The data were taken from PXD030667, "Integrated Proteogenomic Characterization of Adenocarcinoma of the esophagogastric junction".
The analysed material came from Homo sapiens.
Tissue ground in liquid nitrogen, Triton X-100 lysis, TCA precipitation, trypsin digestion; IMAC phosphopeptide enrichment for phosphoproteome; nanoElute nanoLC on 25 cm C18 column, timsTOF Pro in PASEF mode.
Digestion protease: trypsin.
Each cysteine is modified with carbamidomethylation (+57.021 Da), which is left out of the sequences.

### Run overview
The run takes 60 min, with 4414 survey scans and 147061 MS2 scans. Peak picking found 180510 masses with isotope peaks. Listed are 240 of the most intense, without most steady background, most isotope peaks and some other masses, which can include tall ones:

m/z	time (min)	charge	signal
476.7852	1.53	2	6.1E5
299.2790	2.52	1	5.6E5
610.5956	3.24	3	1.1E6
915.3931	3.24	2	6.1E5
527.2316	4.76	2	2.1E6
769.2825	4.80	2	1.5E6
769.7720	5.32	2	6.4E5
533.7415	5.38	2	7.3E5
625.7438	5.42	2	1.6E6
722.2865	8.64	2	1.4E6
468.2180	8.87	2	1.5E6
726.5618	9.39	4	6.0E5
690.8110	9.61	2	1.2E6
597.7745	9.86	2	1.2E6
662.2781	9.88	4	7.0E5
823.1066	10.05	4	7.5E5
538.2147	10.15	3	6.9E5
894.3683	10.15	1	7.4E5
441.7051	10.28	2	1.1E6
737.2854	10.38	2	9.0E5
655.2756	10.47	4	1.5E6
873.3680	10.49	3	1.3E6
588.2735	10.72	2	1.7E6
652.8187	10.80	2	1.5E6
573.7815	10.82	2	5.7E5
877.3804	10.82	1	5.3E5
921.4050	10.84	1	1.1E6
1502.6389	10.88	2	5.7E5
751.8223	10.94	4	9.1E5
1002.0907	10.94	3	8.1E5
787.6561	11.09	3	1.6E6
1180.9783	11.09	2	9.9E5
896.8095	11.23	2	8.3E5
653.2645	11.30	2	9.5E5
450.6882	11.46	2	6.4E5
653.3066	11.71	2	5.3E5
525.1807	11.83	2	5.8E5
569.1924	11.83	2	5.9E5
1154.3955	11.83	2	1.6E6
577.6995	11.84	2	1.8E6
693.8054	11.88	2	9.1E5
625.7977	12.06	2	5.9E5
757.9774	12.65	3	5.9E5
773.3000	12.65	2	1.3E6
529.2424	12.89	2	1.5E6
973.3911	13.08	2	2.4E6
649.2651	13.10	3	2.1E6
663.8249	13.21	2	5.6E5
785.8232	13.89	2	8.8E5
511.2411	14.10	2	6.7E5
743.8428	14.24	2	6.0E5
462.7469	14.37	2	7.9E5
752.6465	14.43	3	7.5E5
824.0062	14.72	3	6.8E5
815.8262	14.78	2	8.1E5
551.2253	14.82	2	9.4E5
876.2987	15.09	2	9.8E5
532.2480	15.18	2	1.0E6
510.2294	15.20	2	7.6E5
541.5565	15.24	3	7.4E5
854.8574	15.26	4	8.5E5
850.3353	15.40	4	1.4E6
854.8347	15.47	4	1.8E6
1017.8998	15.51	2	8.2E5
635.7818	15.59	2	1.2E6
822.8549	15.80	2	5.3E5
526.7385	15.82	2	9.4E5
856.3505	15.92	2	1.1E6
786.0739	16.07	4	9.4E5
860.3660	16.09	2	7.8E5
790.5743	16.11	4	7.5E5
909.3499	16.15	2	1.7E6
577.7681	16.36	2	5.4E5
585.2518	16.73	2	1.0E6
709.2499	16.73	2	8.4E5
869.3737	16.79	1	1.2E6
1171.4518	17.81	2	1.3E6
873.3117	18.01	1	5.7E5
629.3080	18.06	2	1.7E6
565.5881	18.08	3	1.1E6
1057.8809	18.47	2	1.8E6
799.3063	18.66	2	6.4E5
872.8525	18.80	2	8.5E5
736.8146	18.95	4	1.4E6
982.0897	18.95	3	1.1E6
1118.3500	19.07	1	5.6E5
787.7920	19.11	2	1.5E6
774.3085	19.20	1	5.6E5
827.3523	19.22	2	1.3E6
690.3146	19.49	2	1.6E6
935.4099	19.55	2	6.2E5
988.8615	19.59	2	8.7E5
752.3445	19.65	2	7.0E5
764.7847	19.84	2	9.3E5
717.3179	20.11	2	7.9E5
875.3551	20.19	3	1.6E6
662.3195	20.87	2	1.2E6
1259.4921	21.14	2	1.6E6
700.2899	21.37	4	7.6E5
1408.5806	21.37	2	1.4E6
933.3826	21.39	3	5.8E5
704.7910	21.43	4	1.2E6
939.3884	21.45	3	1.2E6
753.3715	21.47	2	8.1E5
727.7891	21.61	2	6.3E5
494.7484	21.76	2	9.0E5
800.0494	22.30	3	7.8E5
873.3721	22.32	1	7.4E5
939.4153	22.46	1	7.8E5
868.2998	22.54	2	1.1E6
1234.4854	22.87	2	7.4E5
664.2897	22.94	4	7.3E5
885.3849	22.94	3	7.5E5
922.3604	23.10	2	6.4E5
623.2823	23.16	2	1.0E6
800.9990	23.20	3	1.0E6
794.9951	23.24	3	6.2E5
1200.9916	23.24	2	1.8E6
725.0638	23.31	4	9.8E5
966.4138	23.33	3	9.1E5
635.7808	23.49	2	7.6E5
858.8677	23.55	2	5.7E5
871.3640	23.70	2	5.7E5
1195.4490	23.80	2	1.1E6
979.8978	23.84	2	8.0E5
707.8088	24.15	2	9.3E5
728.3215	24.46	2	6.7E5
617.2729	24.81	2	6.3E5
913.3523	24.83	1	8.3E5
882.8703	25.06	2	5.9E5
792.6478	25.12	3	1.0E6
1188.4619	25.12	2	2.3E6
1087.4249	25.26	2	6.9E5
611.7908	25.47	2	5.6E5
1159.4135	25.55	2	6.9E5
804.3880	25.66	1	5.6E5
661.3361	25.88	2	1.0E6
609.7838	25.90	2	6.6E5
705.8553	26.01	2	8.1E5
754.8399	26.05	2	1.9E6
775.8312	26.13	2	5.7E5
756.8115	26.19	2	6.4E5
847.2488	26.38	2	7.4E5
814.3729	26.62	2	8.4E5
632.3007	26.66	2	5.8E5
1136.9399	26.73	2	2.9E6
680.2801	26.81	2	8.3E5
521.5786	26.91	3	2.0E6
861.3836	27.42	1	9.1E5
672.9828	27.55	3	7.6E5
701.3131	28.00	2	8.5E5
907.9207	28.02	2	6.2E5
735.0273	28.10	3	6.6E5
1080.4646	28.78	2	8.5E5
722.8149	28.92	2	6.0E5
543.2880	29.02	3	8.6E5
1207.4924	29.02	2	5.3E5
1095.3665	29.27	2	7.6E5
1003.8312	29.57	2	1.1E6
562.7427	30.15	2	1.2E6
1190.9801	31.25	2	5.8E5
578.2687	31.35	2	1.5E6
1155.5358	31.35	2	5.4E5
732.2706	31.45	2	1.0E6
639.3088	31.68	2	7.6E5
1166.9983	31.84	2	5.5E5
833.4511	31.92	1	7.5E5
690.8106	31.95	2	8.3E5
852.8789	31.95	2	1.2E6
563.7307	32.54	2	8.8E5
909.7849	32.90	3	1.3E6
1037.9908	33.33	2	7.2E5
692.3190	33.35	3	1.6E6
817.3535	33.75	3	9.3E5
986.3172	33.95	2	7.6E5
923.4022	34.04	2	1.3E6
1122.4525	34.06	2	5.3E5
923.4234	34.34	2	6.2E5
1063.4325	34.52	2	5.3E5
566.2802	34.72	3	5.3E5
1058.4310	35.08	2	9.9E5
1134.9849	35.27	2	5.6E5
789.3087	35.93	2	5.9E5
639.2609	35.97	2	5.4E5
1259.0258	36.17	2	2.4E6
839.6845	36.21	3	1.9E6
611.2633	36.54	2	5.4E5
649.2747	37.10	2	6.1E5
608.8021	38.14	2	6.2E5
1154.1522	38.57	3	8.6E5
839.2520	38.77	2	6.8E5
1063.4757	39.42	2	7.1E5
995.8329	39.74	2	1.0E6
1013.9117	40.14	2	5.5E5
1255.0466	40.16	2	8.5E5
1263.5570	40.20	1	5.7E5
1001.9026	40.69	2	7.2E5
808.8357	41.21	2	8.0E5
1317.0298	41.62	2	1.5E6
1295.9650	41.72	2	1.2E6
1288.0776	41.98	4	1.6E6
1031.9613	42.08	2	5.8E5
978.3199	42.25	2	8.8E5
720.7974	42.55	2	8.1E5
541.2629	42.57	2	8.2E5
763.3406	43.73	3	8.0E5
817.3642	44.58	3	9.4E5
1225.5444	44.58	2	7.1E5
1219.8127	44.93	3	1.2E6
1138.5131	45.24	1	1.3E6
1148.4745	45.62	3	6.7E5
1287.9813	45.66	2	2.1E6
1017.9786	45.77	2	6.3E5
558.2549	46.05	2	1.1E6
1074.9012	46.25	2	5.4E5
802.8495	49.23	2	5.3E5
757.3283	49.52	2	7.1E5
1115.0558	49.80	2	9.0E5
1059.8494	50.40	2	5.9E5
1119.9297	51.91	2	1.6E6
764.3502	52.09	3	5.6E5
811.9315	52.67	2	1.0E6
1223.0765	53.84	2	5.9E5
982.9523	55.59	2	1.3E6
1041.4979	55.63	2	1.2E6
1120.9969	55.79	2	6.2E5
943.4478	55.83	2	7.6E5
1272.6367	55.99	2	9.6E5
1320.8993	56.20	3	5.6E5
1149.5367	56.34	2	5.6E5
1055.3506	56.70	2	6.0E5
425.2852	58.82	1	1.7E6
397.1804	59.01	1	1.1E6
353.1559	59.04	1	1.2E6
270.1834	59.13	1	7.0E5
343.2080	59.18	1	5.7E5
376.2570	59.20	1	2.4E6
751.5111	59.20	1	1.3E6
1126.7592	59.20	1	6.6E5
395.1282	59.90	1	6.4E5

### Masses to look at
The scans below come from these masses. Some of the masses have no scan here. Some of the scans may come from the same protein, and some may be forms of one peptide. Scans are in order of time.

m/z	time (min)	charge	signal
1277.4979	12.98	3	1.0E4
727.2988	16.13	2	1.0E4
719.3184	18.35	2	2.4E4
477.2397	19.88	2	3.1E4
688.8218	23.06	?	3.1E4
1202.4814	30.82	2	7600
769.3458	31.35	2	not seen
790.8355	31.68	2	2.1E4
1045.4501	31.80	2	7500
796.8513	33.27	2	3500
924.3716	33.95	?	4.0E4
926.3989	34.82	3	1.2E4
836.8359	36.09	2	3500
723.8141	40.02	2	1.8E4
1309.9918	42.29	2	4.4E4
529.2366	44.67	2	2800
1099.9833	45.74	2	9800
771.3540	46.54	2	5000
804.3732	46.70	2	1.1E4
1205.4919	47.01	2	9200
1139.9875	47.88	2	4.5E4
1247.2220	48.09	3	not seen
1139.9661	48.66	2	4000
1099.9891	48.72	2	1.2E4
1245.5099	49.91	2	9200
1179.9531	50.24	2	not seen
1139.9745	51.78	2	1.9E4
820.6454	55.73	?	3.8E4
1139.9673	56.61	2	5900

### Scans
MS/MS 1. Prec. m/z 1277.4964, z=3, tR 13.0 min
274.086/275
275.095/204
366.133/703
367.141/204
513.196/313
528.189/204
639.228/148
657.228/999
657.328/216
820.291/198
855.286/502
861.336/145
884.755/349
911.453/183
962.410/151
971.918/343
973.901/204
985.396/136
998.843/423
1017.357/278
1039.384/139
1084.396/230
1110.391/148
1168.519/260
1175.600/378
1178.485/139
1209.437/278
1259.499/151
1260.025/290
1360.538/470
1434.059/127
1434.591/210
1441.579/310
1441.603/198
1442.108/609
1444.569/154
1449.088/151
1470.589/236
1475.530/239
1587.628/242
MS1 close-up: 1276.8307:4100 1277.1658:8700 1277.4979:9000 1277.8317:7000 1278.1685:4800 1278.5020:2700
Sequence: unassigned

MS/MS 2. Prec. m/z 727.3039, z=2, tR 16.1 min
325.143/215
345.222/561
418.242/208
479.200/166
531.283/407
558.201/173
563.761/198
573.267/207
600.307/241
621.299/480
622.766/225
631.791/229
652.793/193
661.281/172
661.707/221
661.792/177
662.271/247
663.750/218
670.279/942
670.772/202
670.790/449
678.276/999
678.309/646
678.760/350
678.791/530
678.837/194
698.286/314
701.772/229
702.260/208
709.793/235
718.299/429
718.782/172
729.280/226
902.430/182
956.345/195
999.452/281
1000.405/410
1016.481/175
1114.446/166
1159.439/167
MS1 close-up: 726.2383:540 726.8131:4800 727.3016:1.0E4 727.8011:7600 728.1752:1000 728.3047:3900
Sequence: NPQNSSQS[Phospho]ADGLR
ID confidence: 0.95
Source protein: Splicing factor U2AF 35 kDa subunit (U2AF1, Q01081)
Assigned peaks:
345.222: y(3)
531.283: y(5)
698.286: y(6)
1000.405: y(9)
1114.446: y(10)
670.279: y(12)++
600.307: y(6)-H3PO4
902.430: y(9)-H3PO4
1016.481: y(10)-H3PO4
621.299: y(12)-H3PO4++
661.281: y(12)-H2O++
678.309: parent-H3PO4++
718.299: parent-H2O++
718.782: parent-NH3++

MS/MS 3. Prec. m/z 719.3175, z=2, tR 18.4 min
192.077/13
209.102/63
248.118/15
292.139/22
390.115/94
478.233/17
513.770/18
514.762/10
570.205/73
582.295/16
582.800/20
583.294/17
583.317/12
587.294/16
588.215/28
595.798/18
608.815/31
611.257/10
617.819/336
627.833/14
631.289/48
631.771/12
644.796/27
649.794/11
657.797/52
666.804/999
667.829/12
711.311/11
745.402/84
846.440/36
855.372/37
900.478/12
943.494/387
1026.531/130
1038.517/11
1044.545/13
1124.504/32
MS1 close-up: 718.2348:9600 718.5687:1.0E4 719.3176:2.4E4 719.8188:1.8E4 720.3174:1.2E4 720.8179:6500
Sequence: unidentified

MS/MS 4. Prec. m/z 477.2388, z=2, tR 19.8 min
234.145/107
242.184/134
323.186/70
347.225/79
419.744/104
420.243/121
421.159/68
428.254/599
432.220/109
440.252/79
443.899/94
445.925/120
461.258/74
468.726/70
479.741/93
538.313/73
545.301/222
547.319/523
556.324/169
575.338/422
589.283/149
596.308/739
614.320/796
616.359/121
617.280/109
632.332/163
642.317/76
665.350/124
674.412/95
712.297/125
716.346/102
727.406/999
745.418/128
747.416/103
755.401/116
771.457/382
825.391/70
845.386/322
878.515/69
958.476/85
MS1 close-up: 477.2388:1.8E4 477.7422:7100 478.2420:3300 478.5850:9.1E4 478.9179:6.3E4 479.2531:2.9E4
Sequence: KLS[Phospho]LQER
ID confidence: 0.65
Other contenders: IKS[Phospho]LEQR, probability 0.05; something else, probability 0.30
The evidence is split between these peptides.
Source protein: Calcium/calmodulin-dependent protein kinase kinase 2 (CAMKK2, Q96RR4) (or a close relative), if the peptide is right
Assigned peaks, taking the likeliest candidate:
432.220: y(3)
545.301: y(4)
712.297: y(5)
825.391: y(6)
242.184: b(2)
614.320: y(5)-H3PO4
727.406: y(6)-H3PO4
428.254: parent-H3PO4++
468.726: parent-NH3++

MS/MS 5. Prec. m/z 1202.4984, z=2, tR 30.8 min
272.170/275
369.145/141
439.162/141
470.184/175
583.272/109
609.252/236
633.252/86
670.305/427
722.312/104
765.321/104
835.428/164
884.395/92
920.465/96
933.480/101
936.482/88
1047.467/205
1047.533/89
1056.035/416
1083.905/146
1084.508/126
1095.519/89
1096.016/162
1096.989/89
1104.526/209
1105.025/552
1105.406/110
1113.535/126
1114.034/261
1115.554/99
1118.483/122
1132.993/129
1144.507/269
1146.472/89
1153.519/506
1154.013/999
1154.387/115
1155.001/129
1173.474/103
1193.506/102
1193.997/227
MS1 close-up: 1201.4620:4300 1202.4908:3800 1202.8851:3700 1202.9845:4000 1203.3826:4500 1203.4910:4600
Sequence: VDHGAEIITQS[Phospho]PGRS[Phospho]SVAS[Phospho]PR
ID confidence: 0.40
Other contenders: VDHGAEIITQS[Phospho]PGRSS[Phospho]VAS[Phospho]PR, probability 0.40; something else, probability 0.20
Localization is not certain.
Source protein: Microtubule-associated protein 2 (MAP2, P11137), if the peptide is right
Assigned peaks, taking the likeliest candidate:
272.170: y(2)
439.162: y(3)
1173.474: y(10)
609.252: b(6)
835.428: b(8)
936.482: b(9)
765.321: y(7)-H3PO4
1153.519: parent-H3PO4++
1193.506: parent-H2O++
1193.997: parent-NH3++
1154.013: parent-H3PO4++ iso1

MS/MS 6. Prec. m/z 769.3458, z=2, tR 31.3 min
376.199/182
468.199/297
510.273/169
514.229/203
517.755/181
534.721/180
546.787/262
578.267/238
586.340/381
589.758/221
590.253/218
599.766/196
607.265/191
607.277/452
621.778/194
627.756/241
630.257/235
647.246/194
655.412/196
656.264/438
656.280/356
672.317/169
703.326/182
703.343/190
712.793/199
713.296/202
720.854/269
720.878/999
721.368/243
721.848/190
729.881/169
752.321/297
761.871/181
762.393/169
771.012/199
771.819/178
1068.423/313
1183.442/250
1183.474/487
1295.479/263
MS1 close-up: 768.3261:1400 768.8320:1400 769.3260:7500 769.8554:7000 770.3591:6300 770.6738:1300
Sequence: ILQDSNDS[Phospho]PLAER
ID confidence: 0.90
Source protein: Spindlin-3 (SPIN3, Q5JUX0)
Assigned peaks:
752.321: y(6)
1068.423: y(9)
534.721: y(9)++
1183.474: y(10)
656.264: y(11)++
712.793: y(12)++
607.277: y(11)-H3PO4++
647.246: y(11)-H2O++
713.296: y(12)++ iso1

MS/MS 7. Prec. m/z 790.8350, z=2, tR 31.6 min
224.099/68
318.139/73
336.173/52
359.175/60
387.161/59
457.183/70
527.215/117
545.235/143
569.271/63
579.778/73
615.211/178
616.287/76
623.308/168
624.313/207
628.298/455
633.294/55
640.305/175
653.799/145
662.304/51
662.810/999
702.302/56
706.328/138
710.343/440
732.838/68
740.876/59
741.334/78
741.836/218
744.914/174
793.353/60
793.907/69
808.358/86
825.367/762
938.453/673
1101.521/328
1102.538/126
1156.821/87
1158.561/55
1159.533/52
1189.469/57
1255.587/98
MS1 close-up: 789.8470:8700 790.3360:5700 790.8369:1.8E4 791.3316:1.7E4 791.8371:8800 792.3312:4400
Sequence: ASS[Phospho]PGYIDSPTYSR
ID confidence: 0.95
Source protein: Actin-binding LIM protein 3 (ABLIM3, O94929)
Assigned peaks:
623.308: y(5)
710.343: y(6)
825.367: y(7)
938.453: y(8)
1101.521: y(9)
579.778: y(10)++
1255.587: y(11)
628.298: y(11)++
662.810: y(12)-H3PO4++
706.328: y(13)-H3PO4++
545.235: b(6)-H3PO4
741.836: parent-H3PO4++

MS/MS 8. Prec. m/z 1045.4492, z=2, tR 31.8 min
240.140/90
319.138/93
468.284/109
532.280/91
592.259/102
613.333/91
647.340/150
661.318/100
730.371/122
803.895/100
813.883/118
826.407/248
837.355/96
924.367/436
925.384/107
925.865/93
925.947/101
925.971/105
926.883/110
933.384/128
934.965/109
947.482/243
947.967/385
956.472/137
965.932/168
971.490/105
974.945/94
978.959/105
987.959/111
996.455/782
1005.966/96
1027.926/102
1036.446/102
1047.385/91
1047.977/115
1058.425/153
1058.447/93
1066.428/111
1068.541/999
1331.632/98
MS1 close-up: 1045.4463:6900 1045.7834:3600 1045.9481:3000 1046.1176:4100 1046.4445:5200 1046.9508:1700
Sequence: RTS[Phospho]ETSIS[Phospho]PPGSSIGSPNR
ID confidence: 0.20
Other contenders: RT[Phospho]SETSIS[Phospho]PPGSSIGSPNR, probability 0.10; RTSETS[Phospho]IS[Phospho]PPGSSIGSPNR, probability 0.10; RTSET[Phospho]SIS[Phospho]PPGSSIGSPNR, probability 0.10; something else, probability 0.50
Localization is not certain.
Source protein: Actin-binding LIM protein 3 (ABLIM3, O94929), if the peptide is right
Assigned peaks, taking the likeliest candidate:
730.371: y(7)
971.490: y(10)
1068.541: y(11)
837.355: b(7)-H2O
924.367: b(8)-H3PO4
996.455: parent-H3PO4++
1036.446: parent-H2O++

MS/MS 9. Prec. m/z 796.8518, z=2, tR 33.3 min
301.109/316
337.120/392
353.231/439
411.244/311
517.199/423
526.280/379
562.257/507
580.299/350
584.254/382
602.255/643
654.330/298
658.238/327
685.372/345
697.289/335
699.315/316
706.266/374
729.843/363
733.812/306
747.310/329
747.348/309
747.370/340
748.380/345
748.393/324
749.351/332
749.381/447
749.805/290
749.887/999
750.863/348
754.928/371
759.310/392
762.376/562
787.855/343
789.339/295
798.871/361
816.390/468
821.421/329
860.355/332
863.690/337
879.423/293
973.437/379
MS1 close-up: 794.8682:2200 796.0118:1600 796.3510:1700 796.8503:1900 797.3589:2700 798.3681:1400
Sequence: SLCASTLTVSS[Phospho]GSSR
ID confidence: 0.35
Other contenders: SLCASTLTVS[Phospho]SGSSR, probability 0.25; SLCASTLTVSSGS[Phospho]SR, probability 0.15; SLCASTLTVSSGSS[Phospho]R, probability 0.15
Localization is not certain.
Source protein: Protein WWC3 (WWC3, Q9ULE0)
Assigned peaks, taking the likeliest candidate:
759.310: y(7)
860.355: y(8)
973.437: y(9)
562.257: y(6)-H3PO4
762.376: y(8)-H3PO4
602.255: b(6)-H2O
816.390: b(8)-H2O
787.855: parent-H2O++

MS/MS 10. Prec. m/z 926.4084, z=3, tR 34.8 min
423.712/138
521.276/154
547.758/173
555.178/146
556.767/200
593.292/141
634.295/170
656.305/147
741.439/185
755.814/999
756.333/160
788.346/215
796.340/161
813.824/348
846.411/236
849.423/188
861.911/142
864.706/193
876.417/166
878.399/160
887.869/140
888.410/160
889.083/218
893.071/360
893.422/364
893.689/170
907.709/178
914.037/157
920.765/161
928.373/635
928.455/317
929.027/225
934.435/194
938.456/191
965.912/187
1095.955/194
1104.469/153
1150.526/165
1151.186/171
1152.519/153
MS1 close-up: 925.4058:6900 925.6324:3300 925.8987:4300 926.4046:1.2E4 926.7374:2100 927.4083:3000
Sequence: no reliable match

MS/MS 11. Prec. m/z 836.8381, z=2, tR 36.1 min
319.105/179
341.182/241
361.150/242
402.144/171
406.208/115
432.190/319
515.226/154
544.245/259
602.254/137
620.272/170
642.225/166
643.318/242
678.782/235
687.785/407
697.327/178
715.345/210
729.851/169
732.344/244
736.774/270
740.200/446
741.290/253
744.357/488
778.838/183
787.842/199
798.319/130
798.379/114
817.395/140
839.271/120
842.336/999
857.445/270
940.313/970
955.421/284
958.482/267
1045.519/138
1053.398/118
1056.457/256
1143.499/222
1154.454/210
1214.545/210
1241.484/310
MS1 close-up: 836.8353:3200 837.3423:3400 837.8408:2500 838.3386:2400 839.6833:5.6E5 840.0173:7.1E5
Sequence: SLCASTLTVS[Phospho]S[Phospho]GSSR
ID confidence: 0.40
Other contenders: SLCASTLTVSSGS[Phospho]S[Phospho]R, probability 0.15; SLCASTLTVSS[Phospho]GSS[Phospho]R, probability 0.10; SLCASTLTVS[Phospho]SGSS[Phospho]R, probability 0.10; something else, probability 0.25
Localization is not certain.
Source protein: Protein WWC3 (WWC3, Q9ULE0), if the peptide is right
Assigned peaks, taking the likeliest candidate:
406.208: y(4)
740.200: y(6)
839.271: y(7)
940.313: y(8)
1053.398: y(9)
1154.454: y(10)
1241.484: y(11)
736.774: y(13)++
361.150: b(3)
432.190: b(4)
620.272: b(6)
642.225: y(6)-H3PO4
741.290: y(7)-H3PO4
842.336: y(8)-H3PO4
955.421: y(9)-H3PO4
1056.457: y(10)-H3PO4
1143.499: y(11)-H3PO4
1214.545: y(12)-H3PO4
687.785: y(13)-H3PO4++
602.254: b(6)-H2O
715.345: b(7)-H2O
787.842: parent-H3PO4++
319.105: internal-CAS

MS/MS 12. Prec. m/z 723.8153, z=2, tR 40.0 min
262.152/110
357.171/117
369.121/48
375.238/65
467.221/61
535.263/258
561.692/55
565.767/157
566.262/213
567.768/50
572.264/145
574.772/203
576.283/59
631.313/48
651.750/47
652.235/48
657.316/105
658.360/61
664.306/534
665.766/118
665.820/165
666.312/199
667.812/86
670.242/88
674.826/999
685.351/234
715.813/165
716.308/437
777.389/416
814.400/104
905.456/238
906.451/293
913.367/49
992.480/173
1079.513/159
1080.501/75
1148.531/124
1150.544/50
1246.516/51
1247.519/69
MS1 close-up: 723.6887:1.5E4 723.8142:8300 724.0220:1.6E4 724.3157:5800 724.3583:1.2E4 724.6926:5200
Sequence: SLS[Phospho]SSQLECLSR
ID confidence: 0.95
Source protein: Palmitoyltransferase ZDHHC23 (ZDHHC23, Q8IYP9)
Assigned peaks:
262.152: y(2)
375.238: y(3)
535.263: y(4)
664.306: y(5)
777.389: y(6)
905.456: y(7)
992.480: y(8)
1079.513: y(9)
1246.516: y(10)
670.242: b(6)
1148.531: y(10)-H3PO4
574.772: y(10)-H3PO4++
631.313: y(11)-H3PO4++
357.171: b(4)-H3PO4
572.264: b(6)-H3PO4
652.235: b(6)-H2O
685.351: b(7)-H3PO4
814.400: b(8)-H3PO4
674.826: parent-H3PO4++
1247.519: y(10) iso1

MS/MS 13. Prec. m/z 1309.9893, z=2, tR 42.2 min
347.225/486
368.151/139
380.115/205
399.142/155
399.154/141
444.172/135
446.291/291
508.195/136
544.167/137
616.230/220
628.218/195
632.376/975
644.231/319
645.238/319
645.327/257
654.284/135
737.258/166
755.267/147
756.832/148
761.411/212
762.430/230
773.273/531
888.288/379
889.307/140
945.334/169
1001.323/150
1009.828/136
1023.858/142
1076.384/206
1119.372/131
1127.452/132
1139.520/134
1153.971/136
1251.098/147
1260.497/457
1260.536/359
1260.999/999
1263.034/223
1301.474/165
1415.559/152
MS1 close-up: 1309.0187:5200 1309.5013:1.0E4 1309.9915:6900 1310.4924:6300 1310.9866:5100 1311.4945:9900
Sequence: no reliable match

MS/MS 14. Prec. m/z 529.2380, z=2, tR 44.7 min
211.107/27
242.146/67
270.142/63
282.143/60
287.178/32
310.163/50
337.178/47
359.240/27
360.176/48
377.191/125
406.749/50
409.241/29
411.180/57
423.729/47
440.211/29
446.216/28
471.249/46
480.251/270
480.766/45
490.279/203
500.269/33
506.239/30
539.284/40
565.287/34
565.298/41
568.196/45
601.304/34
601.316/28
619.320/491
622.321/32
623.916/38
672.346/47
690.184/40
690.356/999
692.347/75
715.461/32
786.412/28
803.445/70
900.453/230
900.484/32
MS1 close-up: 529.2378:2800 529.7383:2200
Sequence: SS[Phospho]LAELMAR
ID confidence: 0.55
Other contenders: S[Phospho]SLAELMAR, probability 0.45
Localization is not certain.
Source protein: Protein WWC3 (WWC3, Q9ULE0)
Assigned peaks, taking the likeliest candidate:
377.191: y(3)
490.279: y(4)
619.320: y(5)
310.163: y(5)++
690.356: y(6)
803.445: y(7)
568.196: b(5)
601.316: y(5)-H2O
672.346: y(6)-H2O
786.412: y(7)-NH3
270.142: b(3)-H3PO4
480.251: parent-H3PO4++

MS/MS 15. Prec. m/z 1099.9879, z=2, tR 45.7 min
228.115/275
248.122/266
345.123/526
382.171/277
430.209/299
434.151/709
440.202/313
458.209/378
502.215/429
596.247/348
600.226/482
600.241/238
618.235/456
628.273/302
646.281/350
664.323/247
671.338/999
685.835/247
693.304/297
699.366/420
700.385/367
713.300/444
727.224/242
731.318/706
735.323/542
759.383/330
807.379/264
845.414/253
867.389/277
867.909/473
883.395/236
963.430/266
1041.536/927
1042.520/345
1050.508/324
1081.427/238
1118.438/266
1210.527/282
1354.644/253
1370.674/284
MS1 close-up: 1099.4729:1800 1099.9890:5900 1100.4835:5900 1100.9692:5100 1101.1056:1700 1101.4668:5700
Sequence: CICPSLPYS[Phospho]PVSSPQSSPR
ID confidence: 0.90
Source protein: Calcium/calmodulin-dependent protein kinase kinase 2 (CAMKK2, Q96RR4)
Assigned peaks:
671.338: y(6)
845.414: y(8)
1041.536: y(10)
883.395: y(16)++
963.430: y(17)++
434.151: b(3)
618.235: b(5)
731.318: b(6)
596.247: y(11)-NH3++
1370.674: y(13)-H3PO4
685.835: y(13)-H3PO4++
600.226: b(5)-H2O
713.300: b(6)-H2O
345.123: internal-CPS
458.209: internal-ICPS

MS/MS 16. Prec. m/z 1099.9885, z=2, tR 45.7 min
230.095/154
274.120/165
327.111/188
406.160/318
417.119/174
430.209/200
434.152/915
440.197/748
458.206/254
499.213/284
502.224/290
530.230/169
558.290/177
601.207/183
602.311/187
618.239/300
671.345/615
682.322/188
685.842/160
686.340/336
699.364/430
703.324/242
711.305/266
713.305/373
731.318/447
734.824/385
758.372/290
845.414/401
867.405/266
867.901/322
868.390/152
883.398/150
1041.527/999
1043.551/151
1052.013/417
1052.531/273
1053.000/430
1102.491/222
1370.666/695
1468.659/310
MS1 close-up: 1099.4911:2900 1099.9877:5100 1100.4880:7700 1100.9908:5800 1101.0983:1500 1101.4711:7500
Same precursor as scan 15 and at about the same time. Shared peaks include scan 15's b(3), b(5), b(6), y(6), y(8), y(10) and y(16)++.
Sequence: CICPSLPYS[Phospho]PVSSPQSSPR
ID confidence: 0.90
Source protein: Calcium/calmodulin-dependent protein kinase kinase 2 (CAMKK2, Q96RR4)
Assigned peaks:
671.345: y(6)
758.372: y(7)
845.414: y(8)
1041.527: y(10)
1468.659: y(13)
734.824: y(13)++
883.398: y(16)++
274.120: b(2)
434.152: b(3)
618.239: b(5)
731.318: b(6)
1370.666: y(13)-H3PO4
685.842: y(13)-H3PO4++
713.305: b(6)-H2O
406.160: a(3)
703.324: a(6)
458.206: internal-ICPS
558.290: internal-PSLPY

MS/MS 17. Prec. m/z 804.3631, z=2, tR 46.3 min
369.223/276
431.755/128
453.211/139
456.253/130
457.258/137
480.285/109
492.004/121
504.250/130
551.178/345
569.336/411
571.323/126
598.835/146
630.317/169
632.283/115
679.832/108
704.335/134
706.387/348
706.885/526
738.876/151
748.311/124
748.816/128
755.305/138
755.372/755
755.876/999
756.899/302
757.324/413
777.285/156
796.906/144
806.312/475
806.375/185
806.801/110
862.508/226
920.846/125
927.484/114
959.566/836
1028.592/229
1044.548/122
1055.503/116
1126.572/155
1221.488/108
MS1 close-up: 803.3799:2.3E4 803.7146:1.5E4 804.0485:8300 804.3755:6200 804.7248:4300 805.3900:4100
Sequence: S[Phospho]QSVS[Phospho]PPPVLSPPR
ID confidence: 0.70
Other contenders: SQS[Phospho]VS[Phospho]PPPVLSPPR, probability 0.20
Localization is not certain.
Source protein: DENN domain-containing protein 2B (DENND2B, P78524)
Assigned peaks, taking the likeliest candidate:
369.223: y(3)
456.253: y(4)
569.336: y(5)
862.508: y(8)
431.755: y(8)++
959.566: y(9)
480.285: y(9)++
1126.572: y(10)
1028.592: y(10)-H3PO4
551.178: b(5)-H3PO4
1221.488: b(11)-H2O
755.372: parent-H3PO4++
755.876: parent-H3PO4++ iso1

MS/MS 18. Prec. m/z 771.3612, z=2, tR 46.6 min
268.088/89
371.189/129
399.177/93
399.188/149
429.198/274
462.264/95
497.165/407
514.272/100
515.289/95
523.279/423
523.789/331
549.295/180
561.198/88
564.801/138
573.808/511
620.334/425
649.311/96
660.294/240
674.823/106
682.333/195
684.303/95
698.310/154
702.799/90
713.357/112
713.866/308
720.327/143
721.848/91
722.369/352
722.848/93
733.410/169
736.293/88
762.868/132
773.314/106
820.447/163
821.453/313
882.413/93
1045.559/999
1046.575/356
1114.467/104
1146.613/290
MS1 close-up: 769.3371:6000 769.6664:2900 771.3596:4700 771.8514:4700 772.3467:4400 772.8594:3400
Sequence: S[Phospho]LDTPQSLASLSSR
ID confidence: 0.80
Other contenders: SLDT[Phospho]PQSLASLSSR, probability 0.15
Localization is not certain.
Source protein: Protein WWC3 (WWC3, Q9ULE0)
Assigned peaks, taking the likeliest candidate:
462.264: y(4)
549.295: y(5)
620.334: y(6)
733.410: y(7)
820.447: y(8)
1045.559: y(10)
523.279: y(10)++
1146.613: y(11)
573.808: y(11)++
497.165: b(4)
514.272: y(10)-H2O++
564.801: y(11)-H2O++
399.188: b(4)-H3PO4
722.369: parent-H3PO4++

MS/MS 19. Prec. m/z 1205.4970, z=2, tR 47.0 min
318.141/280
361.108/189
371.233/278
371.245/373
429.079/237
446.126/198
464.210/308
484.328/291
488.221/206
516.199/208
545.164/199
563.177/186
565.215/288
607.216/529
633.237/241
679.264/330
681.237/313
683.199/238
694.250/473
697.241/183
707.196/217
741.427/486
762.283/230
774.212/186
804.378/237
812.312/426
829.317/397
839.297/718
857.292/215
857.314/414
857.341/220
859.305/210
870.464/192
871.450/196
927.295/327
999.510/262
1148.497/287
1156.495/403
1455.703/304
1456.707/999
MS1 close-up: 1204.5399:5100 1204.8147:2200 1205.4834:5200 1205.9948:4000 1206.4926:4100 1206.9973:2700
Sequence: T[Phospho]FSECSYPETEEEGEALPVR
ID confidence: 0.80
Other contenders: TFS[Phospho]ECSYPETEEEGEALPVR, probability 0.15
Localization is not certain.
Source protein: DENN domain-containing protein 2B (DENND2B, P78524)
Assigned peaks, taking the likeliest candidate:
371.245: y(3)
484.328: y(4)
741.427: y(7)
870.464: y(8)
999.510: y(9)
1455.703: y(13)
545.164: b(4)
318.141: b(3)-H3PO4
607.216: b(5)-H3PO4
694.250: b(6)-H3PO4
774.212: b(6)-H2O
857.314: b(7)-H3PO4
1156.495: parent-H3PO4++

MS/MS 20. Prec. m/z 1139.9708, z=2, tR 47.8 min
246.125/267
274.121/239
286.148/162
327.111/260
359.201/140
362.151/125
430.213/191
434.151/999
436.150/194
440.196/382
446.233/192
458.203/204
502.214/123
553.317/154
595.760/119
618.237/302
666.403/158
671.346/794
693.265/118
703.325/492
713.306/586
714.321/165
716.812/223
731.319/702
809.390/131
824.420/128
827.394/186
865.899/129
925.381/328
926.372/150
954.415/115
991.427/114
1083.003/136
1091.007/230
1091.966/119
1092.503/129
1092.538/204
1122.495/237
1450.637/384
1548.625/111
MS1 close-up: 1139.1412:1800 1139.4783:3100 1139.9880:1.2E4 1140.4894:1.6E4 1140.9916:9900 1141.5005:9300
Compared with scan 16, the neutral mass is about 79.96 Da heavier. The peaks in common include that scan's b(2), b(3), b(5), b(6) and y(6). Moved by the same mass: scan 16's y(8) to 925.381, y(13) to 1548.625.
Sequence: CICPSLPYS[Phospho]PVSS[Phospho]PQSSPR
ID confidence: 0.85
Other contenders: CICPSLPYS[Phospho]PVS[Phospho]SPQSSPR, probability 0.10
Localization is not certain.
Source protein: Calcium/calmodulin-dependent protein kinase kinase 2 (CAMKK2, Q96RR4)
Assigned peaks, taking the likeliest candidate:
359.201: y(3)
446.233: y(4)
671.346: y(6)
925.381: y(8)
1548.625: y(13)
274.121: b(2)
434.151: b(3)
618.237: b(5)
731.319: b(6)
991.427: b(8)
827.394: y(8)-H3PO4
595.760: y(11)-H3PO4++
1450.637: y(13)-H3PO4
954.415: y(17)-H3PO4++
713.306: b(6)-H2O
246.125: a(2)
703.325: a(6)
458.203: internal-ICPS

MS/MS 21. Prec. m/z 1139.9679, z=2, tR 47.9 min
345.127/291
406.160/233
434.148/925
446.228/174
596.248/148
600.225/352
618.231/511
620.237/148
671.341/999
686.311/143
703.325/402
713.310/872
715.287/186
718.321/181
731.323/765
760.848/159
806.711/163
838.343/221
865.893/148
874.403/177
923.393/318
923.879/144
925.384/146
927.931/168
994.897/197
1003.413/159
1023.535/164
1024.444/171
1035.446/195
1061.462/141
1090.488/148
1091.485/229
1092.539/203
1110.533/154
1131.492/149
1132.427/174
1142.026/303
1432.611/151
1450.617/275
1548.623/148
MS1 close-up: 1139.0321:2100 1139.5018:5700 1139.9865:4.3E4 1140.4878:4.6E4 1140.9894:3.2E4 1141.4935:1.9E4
The same precursor as scan 20 and at about the same time. Recurring here: scan 20's b(3), b(5), b(6), y(4), y(6), y(8) and y(13).
Sequence: CICPSLPYS[Phospho]PVSS[Phospho]PQSSPR
ID confidence: 0.95
Source protein: Calcium/calmodulin-dependent protein kinase kinase 2 (CAMKK2, Q96RR4)
Assigned peaks:
446.228: y(4)
671.341: y(6)
838.343: y(7)
925.384: y(8)
1024.444: y(9)
1548.623: y(13)
923.393: y(16)++
1003.413: y(17)++
434.148: b(3)
618.231: b(5)
731.323: b(6)
1023.535: y(10)-H3PO4
1450.617: y(13)-H3PO4
874.403: y(16)-H3PO4++
994.897: y(17)-NH3++
600.225: b(5)-H2O
713.310: b(6)-H2O
406.160: a(3)
703.325: a(6)

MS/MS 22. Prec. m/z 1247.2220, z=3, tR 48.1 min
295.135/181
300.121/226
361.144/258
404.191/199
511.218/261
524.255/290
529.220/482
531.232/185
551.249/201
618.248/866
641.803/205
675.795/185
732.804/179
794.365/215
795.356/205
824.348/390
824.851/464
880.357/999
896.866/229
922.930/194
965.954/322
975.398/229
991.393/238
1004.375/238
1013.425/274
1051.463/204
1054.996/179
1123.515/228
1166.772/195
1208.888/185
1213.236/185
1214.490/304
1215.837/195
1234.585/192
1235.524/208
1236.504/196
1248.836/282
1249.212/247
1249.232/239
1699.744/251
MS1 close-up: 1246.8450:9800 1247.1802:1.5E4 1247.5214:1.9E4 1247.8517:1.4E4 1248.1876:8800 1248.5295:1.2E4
Sequence: ESQPSPPAQEAGYSTLAQSYPSDLPEEPSS[Phospho]PQER
ID confidence: 0.50
Other contenders: ESQPSPPAQEAGYSTLAQSYPSDLPEEPS[Phospho]SPQER, probability 0.10; something else, probability 0.40
Localization is not certain.
Source protein: Microtubule-associated protein 2 (MAP2, P11137), if the peptide is right
Assigned peaks, taking the likeliest candidate:
880.357: y(7)
618.248: y(10)++
824.348: y(14)++
1013.425: y(17)++
529.220: b(5)
794.365: b(8)
1051.463: b(10)
991.393: y(8)-H2O
896.866: y(15)-H2O++
511.218: b(5)-H2O
824.851: y(14)++ iso1

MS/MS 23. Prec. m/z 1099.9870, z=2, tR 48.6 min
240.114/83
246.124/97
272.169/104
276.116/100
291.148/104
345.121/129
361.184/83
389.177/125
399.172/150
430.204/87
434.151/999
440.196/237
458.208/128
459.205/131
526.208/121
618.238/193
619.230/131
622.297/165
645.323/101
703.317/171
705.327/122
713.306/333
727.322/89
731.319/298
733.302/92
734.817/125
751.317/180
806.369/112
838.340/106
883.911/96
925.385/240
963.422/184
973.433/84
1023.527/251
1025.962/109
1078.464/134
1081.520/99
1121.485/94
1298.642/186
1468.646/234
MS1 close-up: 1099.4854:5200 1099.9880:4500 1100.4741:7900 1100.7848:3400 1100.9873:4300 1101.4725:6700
The same precursor as scan 15, but 3 min later. A modification may sit on another residue here, which would move the fragments between the two sites. Shared peaks include that scan's b(3), b(5), b(6) and y(17)++.
Sequence: CICPSLPYSPVSSPQSS[Phospho]PR
ID confidence: 0.85
Other contenders: CICPSLPYSPVSSPQS[Phospho]SPR, probability 0.10
Localization is not certain.
Source protein: Calcium/calmodulin-dependent protein kinase kinase 2 (CAMKK2, Q96RR4)
Assigned peaks, taking the likeliest candidate:
272.169: y(2)
526.208: y(4)
751.317: y(6)
838.340: y(7)
925.385: y(8)
1121.485: y(10)
1468.646: y(13)
734.817: y(13)++
963.422: y(17)++
434.151: b(3)
618.238: b(5)
731.319: b(6)
1078.464: b(9)
733.302: y(6)-H2O
1023.527: y(10)-H3PO4
713.306: b(6)-H2O
973.433: b(8)-H2O
246.124: a(2)
345.121: internal-CPS
458.208: internal-ICPS
645.323: internal-PSLPYS

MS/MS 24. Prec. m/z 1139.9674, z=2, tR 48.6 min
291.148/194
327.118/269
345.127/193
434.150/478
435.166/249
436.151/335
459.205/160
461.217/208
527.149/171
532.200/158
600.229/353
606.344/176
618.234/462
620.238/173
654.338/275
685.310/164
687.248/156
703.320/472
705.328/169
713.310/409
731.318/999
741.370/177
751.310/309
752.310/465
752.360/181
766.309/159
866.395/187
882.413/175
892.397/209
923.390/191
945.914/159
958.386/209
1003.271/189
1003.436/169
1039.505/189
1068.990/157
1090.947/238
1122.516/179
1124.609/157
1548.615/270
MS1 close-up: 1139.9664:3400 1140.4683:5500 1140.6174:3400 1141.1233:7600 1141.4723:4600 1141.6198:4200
Sequence: CICPSLPYSPVSS[Phospho]PQSS[Phospho]PR
ID confidence: 0.20
Other contenders: CICPSLPYS[Phospho]PVSSPQSS[Phospho]PR, probability 0.20; CICPSLPYSPVSS[Phospho]PQS[Phospho]SPR, probability 0.05; something else, probability 0.55
Localization is not certain.
Source protein: Calcium/calmodulin-dependent protein kinase kinase 2 (CAMKK2, Q96RR4), if the peptide is right
Assigned peaks, taking the likeliest candidate:
751.310: y(6)
1548.615: y(13)
923.390: y(16)++
434.150: b(3)
618.234: b(5)
731.318: b(6)
600.229: b(5)-H2O
713.310: b(6)-H2O
703.320: a(6)

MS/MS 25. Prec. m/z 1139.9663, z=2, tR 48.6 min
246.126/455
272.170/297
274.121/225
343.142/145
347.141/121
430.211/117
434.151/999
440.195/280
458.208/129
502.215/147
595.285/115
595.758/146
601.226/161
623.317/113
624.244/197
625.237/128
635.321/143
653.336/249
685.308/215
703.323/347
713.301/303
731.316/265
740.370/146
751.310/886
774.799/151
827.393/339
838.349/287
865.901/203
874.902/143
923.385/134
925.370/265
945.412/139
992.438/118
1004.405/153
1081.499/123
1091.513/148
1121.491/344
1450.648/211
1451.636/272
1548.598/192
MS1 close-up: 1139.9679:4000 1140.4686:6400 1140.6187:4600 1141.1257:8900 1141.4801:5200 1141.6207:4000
The same precursor as scan 21. A modification may sit on another residue here, which would move the fragments between the two sites. The peaks in common include scan 21's b(3), b(6), y(7), y(8), y(13) and y(16)++.
Sequence: CICPSLPYS[Phospho]PVSSPQSS[Phospho]PR
ID confidence: 0.85
Other contenders: CICPSLPYS[Phospho]PVSSPQS[Phospho]SPR, probability 0.10; CICPSLPY[Phospho]SPVSSPQSS[Phospho]PR, probability 0.05
Localization is not certain.
Source protein: Calcium/calmodulin-dependent protein kinase kinase 2 (CAMKK2, Q96RR4)
Assigned peaks, taking the likeliest candidate:
272.170: y(2)
751.310: y(6)
838.349: y(7)
925.370: y(8)
1121.491: y(10)
1548.598: y(13)
774.799: y(13)++
923.385: y(16)++
274.121: b(2)
434.151: b(3)
731.316: b(6)
653.336: y(6)-H3PO4
740.370: y(7)-H3PO4
827.393: y(8)-H3PO4
595.758: y(11)-H3PO4++
1450.648: y(13)-H3PO4
713.301: b(6)-H2O
246.126: a(2)
703.323: a(6)

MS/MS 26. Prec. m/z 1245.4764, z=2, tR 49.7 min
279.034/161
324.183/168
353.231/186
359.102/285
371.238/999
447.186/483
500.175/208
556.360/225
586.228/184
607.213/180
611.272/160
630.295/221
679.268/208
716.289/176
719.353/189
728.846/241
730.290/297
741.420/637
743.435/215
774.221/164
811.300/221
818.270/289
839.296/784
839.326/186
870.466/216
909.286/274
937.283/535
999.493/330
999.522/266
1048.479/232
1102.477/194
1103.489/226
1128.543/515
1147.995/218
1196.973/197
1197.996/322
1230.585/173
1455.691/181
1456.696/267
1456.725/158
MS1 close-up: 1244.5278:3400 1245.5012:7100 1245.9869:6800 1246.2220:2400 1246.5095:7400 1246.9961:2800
Sequence: T[Phospho]FSECS[Phospho]YPETEEEGEALPVR
ID confidence: 0.60
Other contenders: TFS[Phospho]ECS[Phospho]YPETEEEGEALPVR, probability 0.25; something else, probability 0.15
Localization is not certain.
Source protein: DENN domain-containing protein 2B (DENND2B, P78524)
Assigned peaks, taking the likeliest candidate:
371.238: y(3)
741.420: y(7)
870.466: y(8)
1128.543: y(10)
1455.691: y(13)
353.231: y(3)-H2O
719.353: y(13)-H2O++
447.186: b(4)-H3PO4
607.213: b(5)-H3PO4
774.221: b(6)-H3PO4
937.283: b(7)-H3PO4
1456.696: y(13) iso1

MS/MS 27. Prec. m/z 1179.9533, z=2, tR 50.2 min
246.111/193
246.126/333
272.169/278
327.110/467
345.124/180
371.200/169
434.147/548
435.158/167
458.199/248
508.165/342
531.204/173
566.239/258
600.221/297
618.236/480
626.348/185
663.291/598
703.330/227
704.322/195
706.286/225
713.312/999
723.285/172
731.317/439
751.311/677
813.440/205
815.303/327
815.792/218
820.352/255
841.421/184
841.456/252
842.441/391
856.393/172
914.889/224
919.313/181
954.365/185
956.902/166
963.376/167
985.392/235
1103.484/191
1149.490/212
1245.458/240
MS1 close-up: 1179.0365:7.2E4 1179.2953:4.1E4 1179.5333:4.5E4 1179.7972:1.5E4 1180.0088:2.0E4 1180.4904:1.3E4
Relative to scan 20, this peptide measures about 79.96 Da heavier. Shared peaks include that scan's b(3), b(5) and b(6). Shifted by that mass: that scan's y(6) to 751.311.
Sequence: CICPSLPYS[Phospho]PVSS[Phospho]PQSS[Phospho]PR
ID confidence: 0.60
Other contenders: CICPSLPYS[Phospho]PVS[Phospho]SPQSS[Phospho]PR, probability 0.15; CICPSLPYS[Phospho]PVSS[Phospho]PQS[Phospho]SPR, probability 0.05; something else, probability 0.20
Localization is not certain.
Source protein: Calcium/calmodulin-dependent protein kinase kinase 2 (CAMKK2, Q96RR4), if the peptide is right
Assigned peaks, taking the likeliest candidate:
272.169: y(2)
751.311: y(6)
963.376: y(16)++
434.147: b(3)
531.204: b(4)
618.236: b(5)
731.317: b(6)
1103.484: y(10)-H3PO4
954.365: y(16)-H2O++
600.221: b(5)-H2O
713.312: b(6)-H2O
246.126: a(2)
327.110: internal-CPS-H2O
345.124: internal-CPS

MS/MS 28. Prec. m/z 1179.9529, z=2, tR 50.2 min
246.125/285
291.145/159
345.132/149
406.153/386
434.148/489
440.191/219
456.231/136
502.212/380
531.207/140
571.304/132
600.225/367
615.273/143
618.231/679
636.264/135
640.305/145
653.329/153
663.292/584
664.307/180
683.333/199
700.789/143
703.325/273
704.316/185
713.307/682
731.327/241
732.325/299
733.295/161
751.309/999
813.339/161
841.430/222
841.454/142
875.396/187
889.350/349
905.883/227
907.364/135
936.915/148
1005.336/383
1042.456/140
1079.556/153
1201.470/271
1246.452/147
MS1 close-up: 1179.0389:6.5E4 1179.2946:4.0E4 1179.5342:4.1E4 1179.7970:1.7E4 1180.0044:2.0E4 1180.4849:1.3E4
Relative to scan 20, the neutral mass is about 79.96 Da heavier. Recurring here: that scan's b(3), b(5) and b(6). Shifted by that mass: that scan's y(6) to 751.309, y(8) to 1005.336.
Sequence: CICPSLPYS[Phospho]PVSS[Phospho]PQSS[Phospho]PR
ID confidence: 0.55
Other contenders: CICPSLPYS[Phospho]PVSS[Phospho]PQS[Phospho]SPR, probability 0.15; CICPSLPYS[Phospho]PVS[Phospho]SPQSS[Phospho]PR, probability 0.05; CICPSLPY[Phospho]SPVSS[Phospho]PQSS[Phospho]PR, probability 0.05; something else, probability 0.20
Localization is not certain.
Source protein: Calcium/calmodulin-dependent protein kinase kinase 2 (CAMKK2, Q96RR4), if the peptide is right
Assigned peaks, taking the likeliest candidate:
751.309: y(6)
1005.336: y(8)
1201.470: y(10)
434.148: b(3)
531.207: b(4)
618.231: b(5)
731.327: b(6)
653.329: y(6)-H3PO4
733.295: y(6)-H2O
907.364: y(8)-H3PO4
600.225: b(5)-H2O
713.307: b(6)-H2O
246.125: a(2)
406.153: a(3)
703.325: a(6)

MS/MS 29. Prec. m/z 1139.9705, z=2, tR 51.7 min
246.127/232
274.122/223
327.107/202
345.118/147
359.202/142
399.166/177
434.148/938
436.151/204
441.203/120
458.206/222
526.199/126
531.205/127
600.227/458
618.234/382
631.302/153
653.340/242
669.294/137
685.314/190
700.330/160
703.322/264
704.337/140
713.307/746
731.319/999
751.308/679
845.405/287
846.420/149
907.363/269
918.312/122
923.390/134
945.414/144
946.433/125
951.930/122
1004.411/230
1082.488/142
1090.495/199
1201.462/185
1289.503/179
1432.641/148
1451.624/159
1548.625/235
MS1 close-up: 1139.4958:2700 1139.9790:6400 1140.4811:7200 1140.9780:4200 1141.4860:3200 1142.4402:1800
The same precursor as scan 20, but 4 min later. A modification may sit on another residue here, which would move the fragments between the two sites. The peaks in common include that scan's b(2), b(3), b(5), b(6), y(3) and y(13).
Sequence: CICPSLPYSPVSS[Phospho]PQS[Phospho]SPR
ID confidence: 0.85
Other contenders: CICPSLPYSPVSS[Phospho]PQSS[Phospho]PR, probability 0.10
Localization is not certain.
Source protein: Calcium/calmodulin-dependent protein kinase kinase 2 (CAMKK2, Q96RR4)
Assigned peaks, taking the likeliest candidate:
359.202: y(3)
526.199: y(4)
751.308: y(6)
918.312: y(7)
1201.462: y(10)
1548.625: y(13)
923.390: y(16)++
274.122: b(2)
434.148: b(3)
531.205: b(4)
618.234: b(5)
731.319: b(6)
653.340: y(6)-H3PO4
907.363: y(8)-H3PO4
600.227: b(5)-H2O
713.307: b(6)-H2O
246.127: a(2)
703.322: a(6)
458.206: internal-ICPS
631.302: internal-PYSPVS

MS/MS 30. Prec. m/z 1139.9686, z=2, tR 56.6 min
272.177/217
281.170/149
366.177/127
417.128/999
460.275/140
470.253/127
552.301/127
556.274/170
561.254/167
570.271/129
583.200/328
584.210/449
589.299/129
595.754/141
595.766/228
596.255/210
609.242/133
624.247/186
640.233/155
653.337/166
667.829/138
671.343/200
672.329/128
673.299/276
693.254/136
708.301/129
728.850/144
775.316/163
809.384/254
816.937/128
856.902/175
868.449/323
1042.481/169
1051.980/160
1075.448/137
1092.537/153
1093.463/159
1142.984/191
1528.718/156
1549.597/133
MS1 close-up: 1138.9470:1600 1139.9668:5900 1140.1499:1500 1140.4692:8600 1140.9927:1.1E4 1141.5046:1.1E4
Sequence: CICPSLPYS[Phospho]PVSSPQSS[Phospho]PR
ID confidence: 0.15
Other contenders: CICPSLPYS[Phospho]PVSS[Phospho]PQSSPR, probability 0.15; CICPSLPYSPVSS[Phospho]PQSS[Phospho]PR, probability 0.10; something else, probability 0.60
Localization is not certain.
Source protein: Calcium/calmodulin-dependent protein kinase kinase 2 (CAMKK2, Q96RR4), if the peptide is right
Assigned peaks, taking the likeliest candidate:
561.254: y(10)++
556.274: y(5)-H3PO4
653.337: y(6)-H3PO4
595.766: y(11)-H3PO4++

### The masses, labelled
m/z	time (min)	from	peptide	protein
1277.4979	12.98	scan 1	no label	-
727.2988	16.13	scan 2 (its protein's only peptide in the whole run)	NPQNSSQS[Phospho]ADGLR	U2AF1 (rests on one peptide)
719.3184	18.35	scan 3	no label	-
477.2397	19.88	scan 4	KLS[Phospho]LQER (uncertain)	CAMKK2 (or a close relative), if the peptide is right
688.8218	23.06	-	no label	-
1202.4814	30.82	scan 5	VDHGAEIITQS[Phospho]PGRS[Phospho]SVAS[Phospho]PR (only a guess)	MAP2, if the peptide is right
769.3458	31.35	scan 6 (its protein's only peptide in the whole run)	ILQDSNDS[Phospho]PLAER	SPIN3 (rests on one peptide)
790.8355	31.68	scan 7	ASS[Phospho]PGYIDSPTYSR	ABLIM3
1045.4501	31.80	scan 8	RTS[Phospho]ETSIS[Phospho]PPGSSIGSPNR (only a guess)	ABLIM3, if the peptide is right
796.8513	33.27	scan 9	SLCASTLTVSS[Phospho]GSSR (site uncertain)	WWC3
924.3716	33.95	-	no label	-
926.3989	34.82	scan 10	no label	-
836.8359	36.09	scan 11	SLCASTLTVS[Phospho]S[Phospho]GSSR (only a guess)	WWC3, if the peptide is right
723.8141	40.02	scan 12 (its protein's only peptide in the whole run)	SLS[Phospho]SSQLECLSR	ZDHHC23 (rests on one peptide)
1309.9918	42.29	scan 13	no label	-
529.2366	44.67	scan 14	SS[Phospho]LAELMAR (site uncertain)	WWC3
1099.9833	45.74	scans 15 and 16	CICPSLPYS[Phospho]PVSSPQSSPR	CAMKK2
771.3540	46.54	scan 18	S[Phospho]LDTPQSLASLSSR (site uncertain)	WWC3
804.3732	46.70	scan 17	S[Phospho]QSVS[Phospho]PPPVLSPPR (site uncertain)	DENND2B
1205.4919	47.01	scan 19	T[Phospho]FSECSYPETEEEGEALPVR (site uncertain)	DENND2B
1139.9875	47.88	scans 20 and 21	CICPSLPYS[Phospho]PVSS[Phospho]PQSSPR	CAMKK2
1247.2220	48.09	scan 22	ESQPSPPAQEAGYSTLAQSYPSDLPEEPSS[Phospho]PQER (uncertain)	MAP2, if the peptide is right
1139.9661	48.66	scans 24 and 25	CICPSLPYS[Phospho]PVSSPQSS[Phospho]PR (site uncertain)	CAMKK2
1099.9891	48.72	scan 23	CICPSLPYSPVSSPQSS[Phospho]PR (site uncertain)	CAMKK2
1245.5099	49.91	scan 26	T[Phospho]FSECS[Phospho]YPETEEEGEALPVR (site uncertain)	DENND2B
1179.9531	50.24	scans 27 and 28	CICPSLPYS[Phospho]PVSS[Phospho]PQSS[Phospho]PR (uncertain)	CAMKK2, if the peptide is right
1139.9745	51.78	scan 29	CICPSLPYSPVSS[Phospho]PQS[Phospho]SPR (site uncertain)	CAMKK2
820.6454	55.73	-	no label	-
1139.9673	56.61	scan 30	CICPSLPYS[Phospho]PVSSPQSS[Phospho]PR (only a guess)	CAMKK2, if the peptide is right

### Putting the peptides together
- Scans 9, 14 and 18: 3 peptides of Protein WWC3 (WWC3, Q9ULE0). These scans cover residues 479-493, 566-579 and 1080-1088 of its 1216 residues. Scan 11 may belong here too.
- Scans 17, 19 and 26: 2 peptides of DENN domain-containing protein 2B (DENND2B, P78524). These scans cover residues 28-41 and 231-250 of its 1137 residues.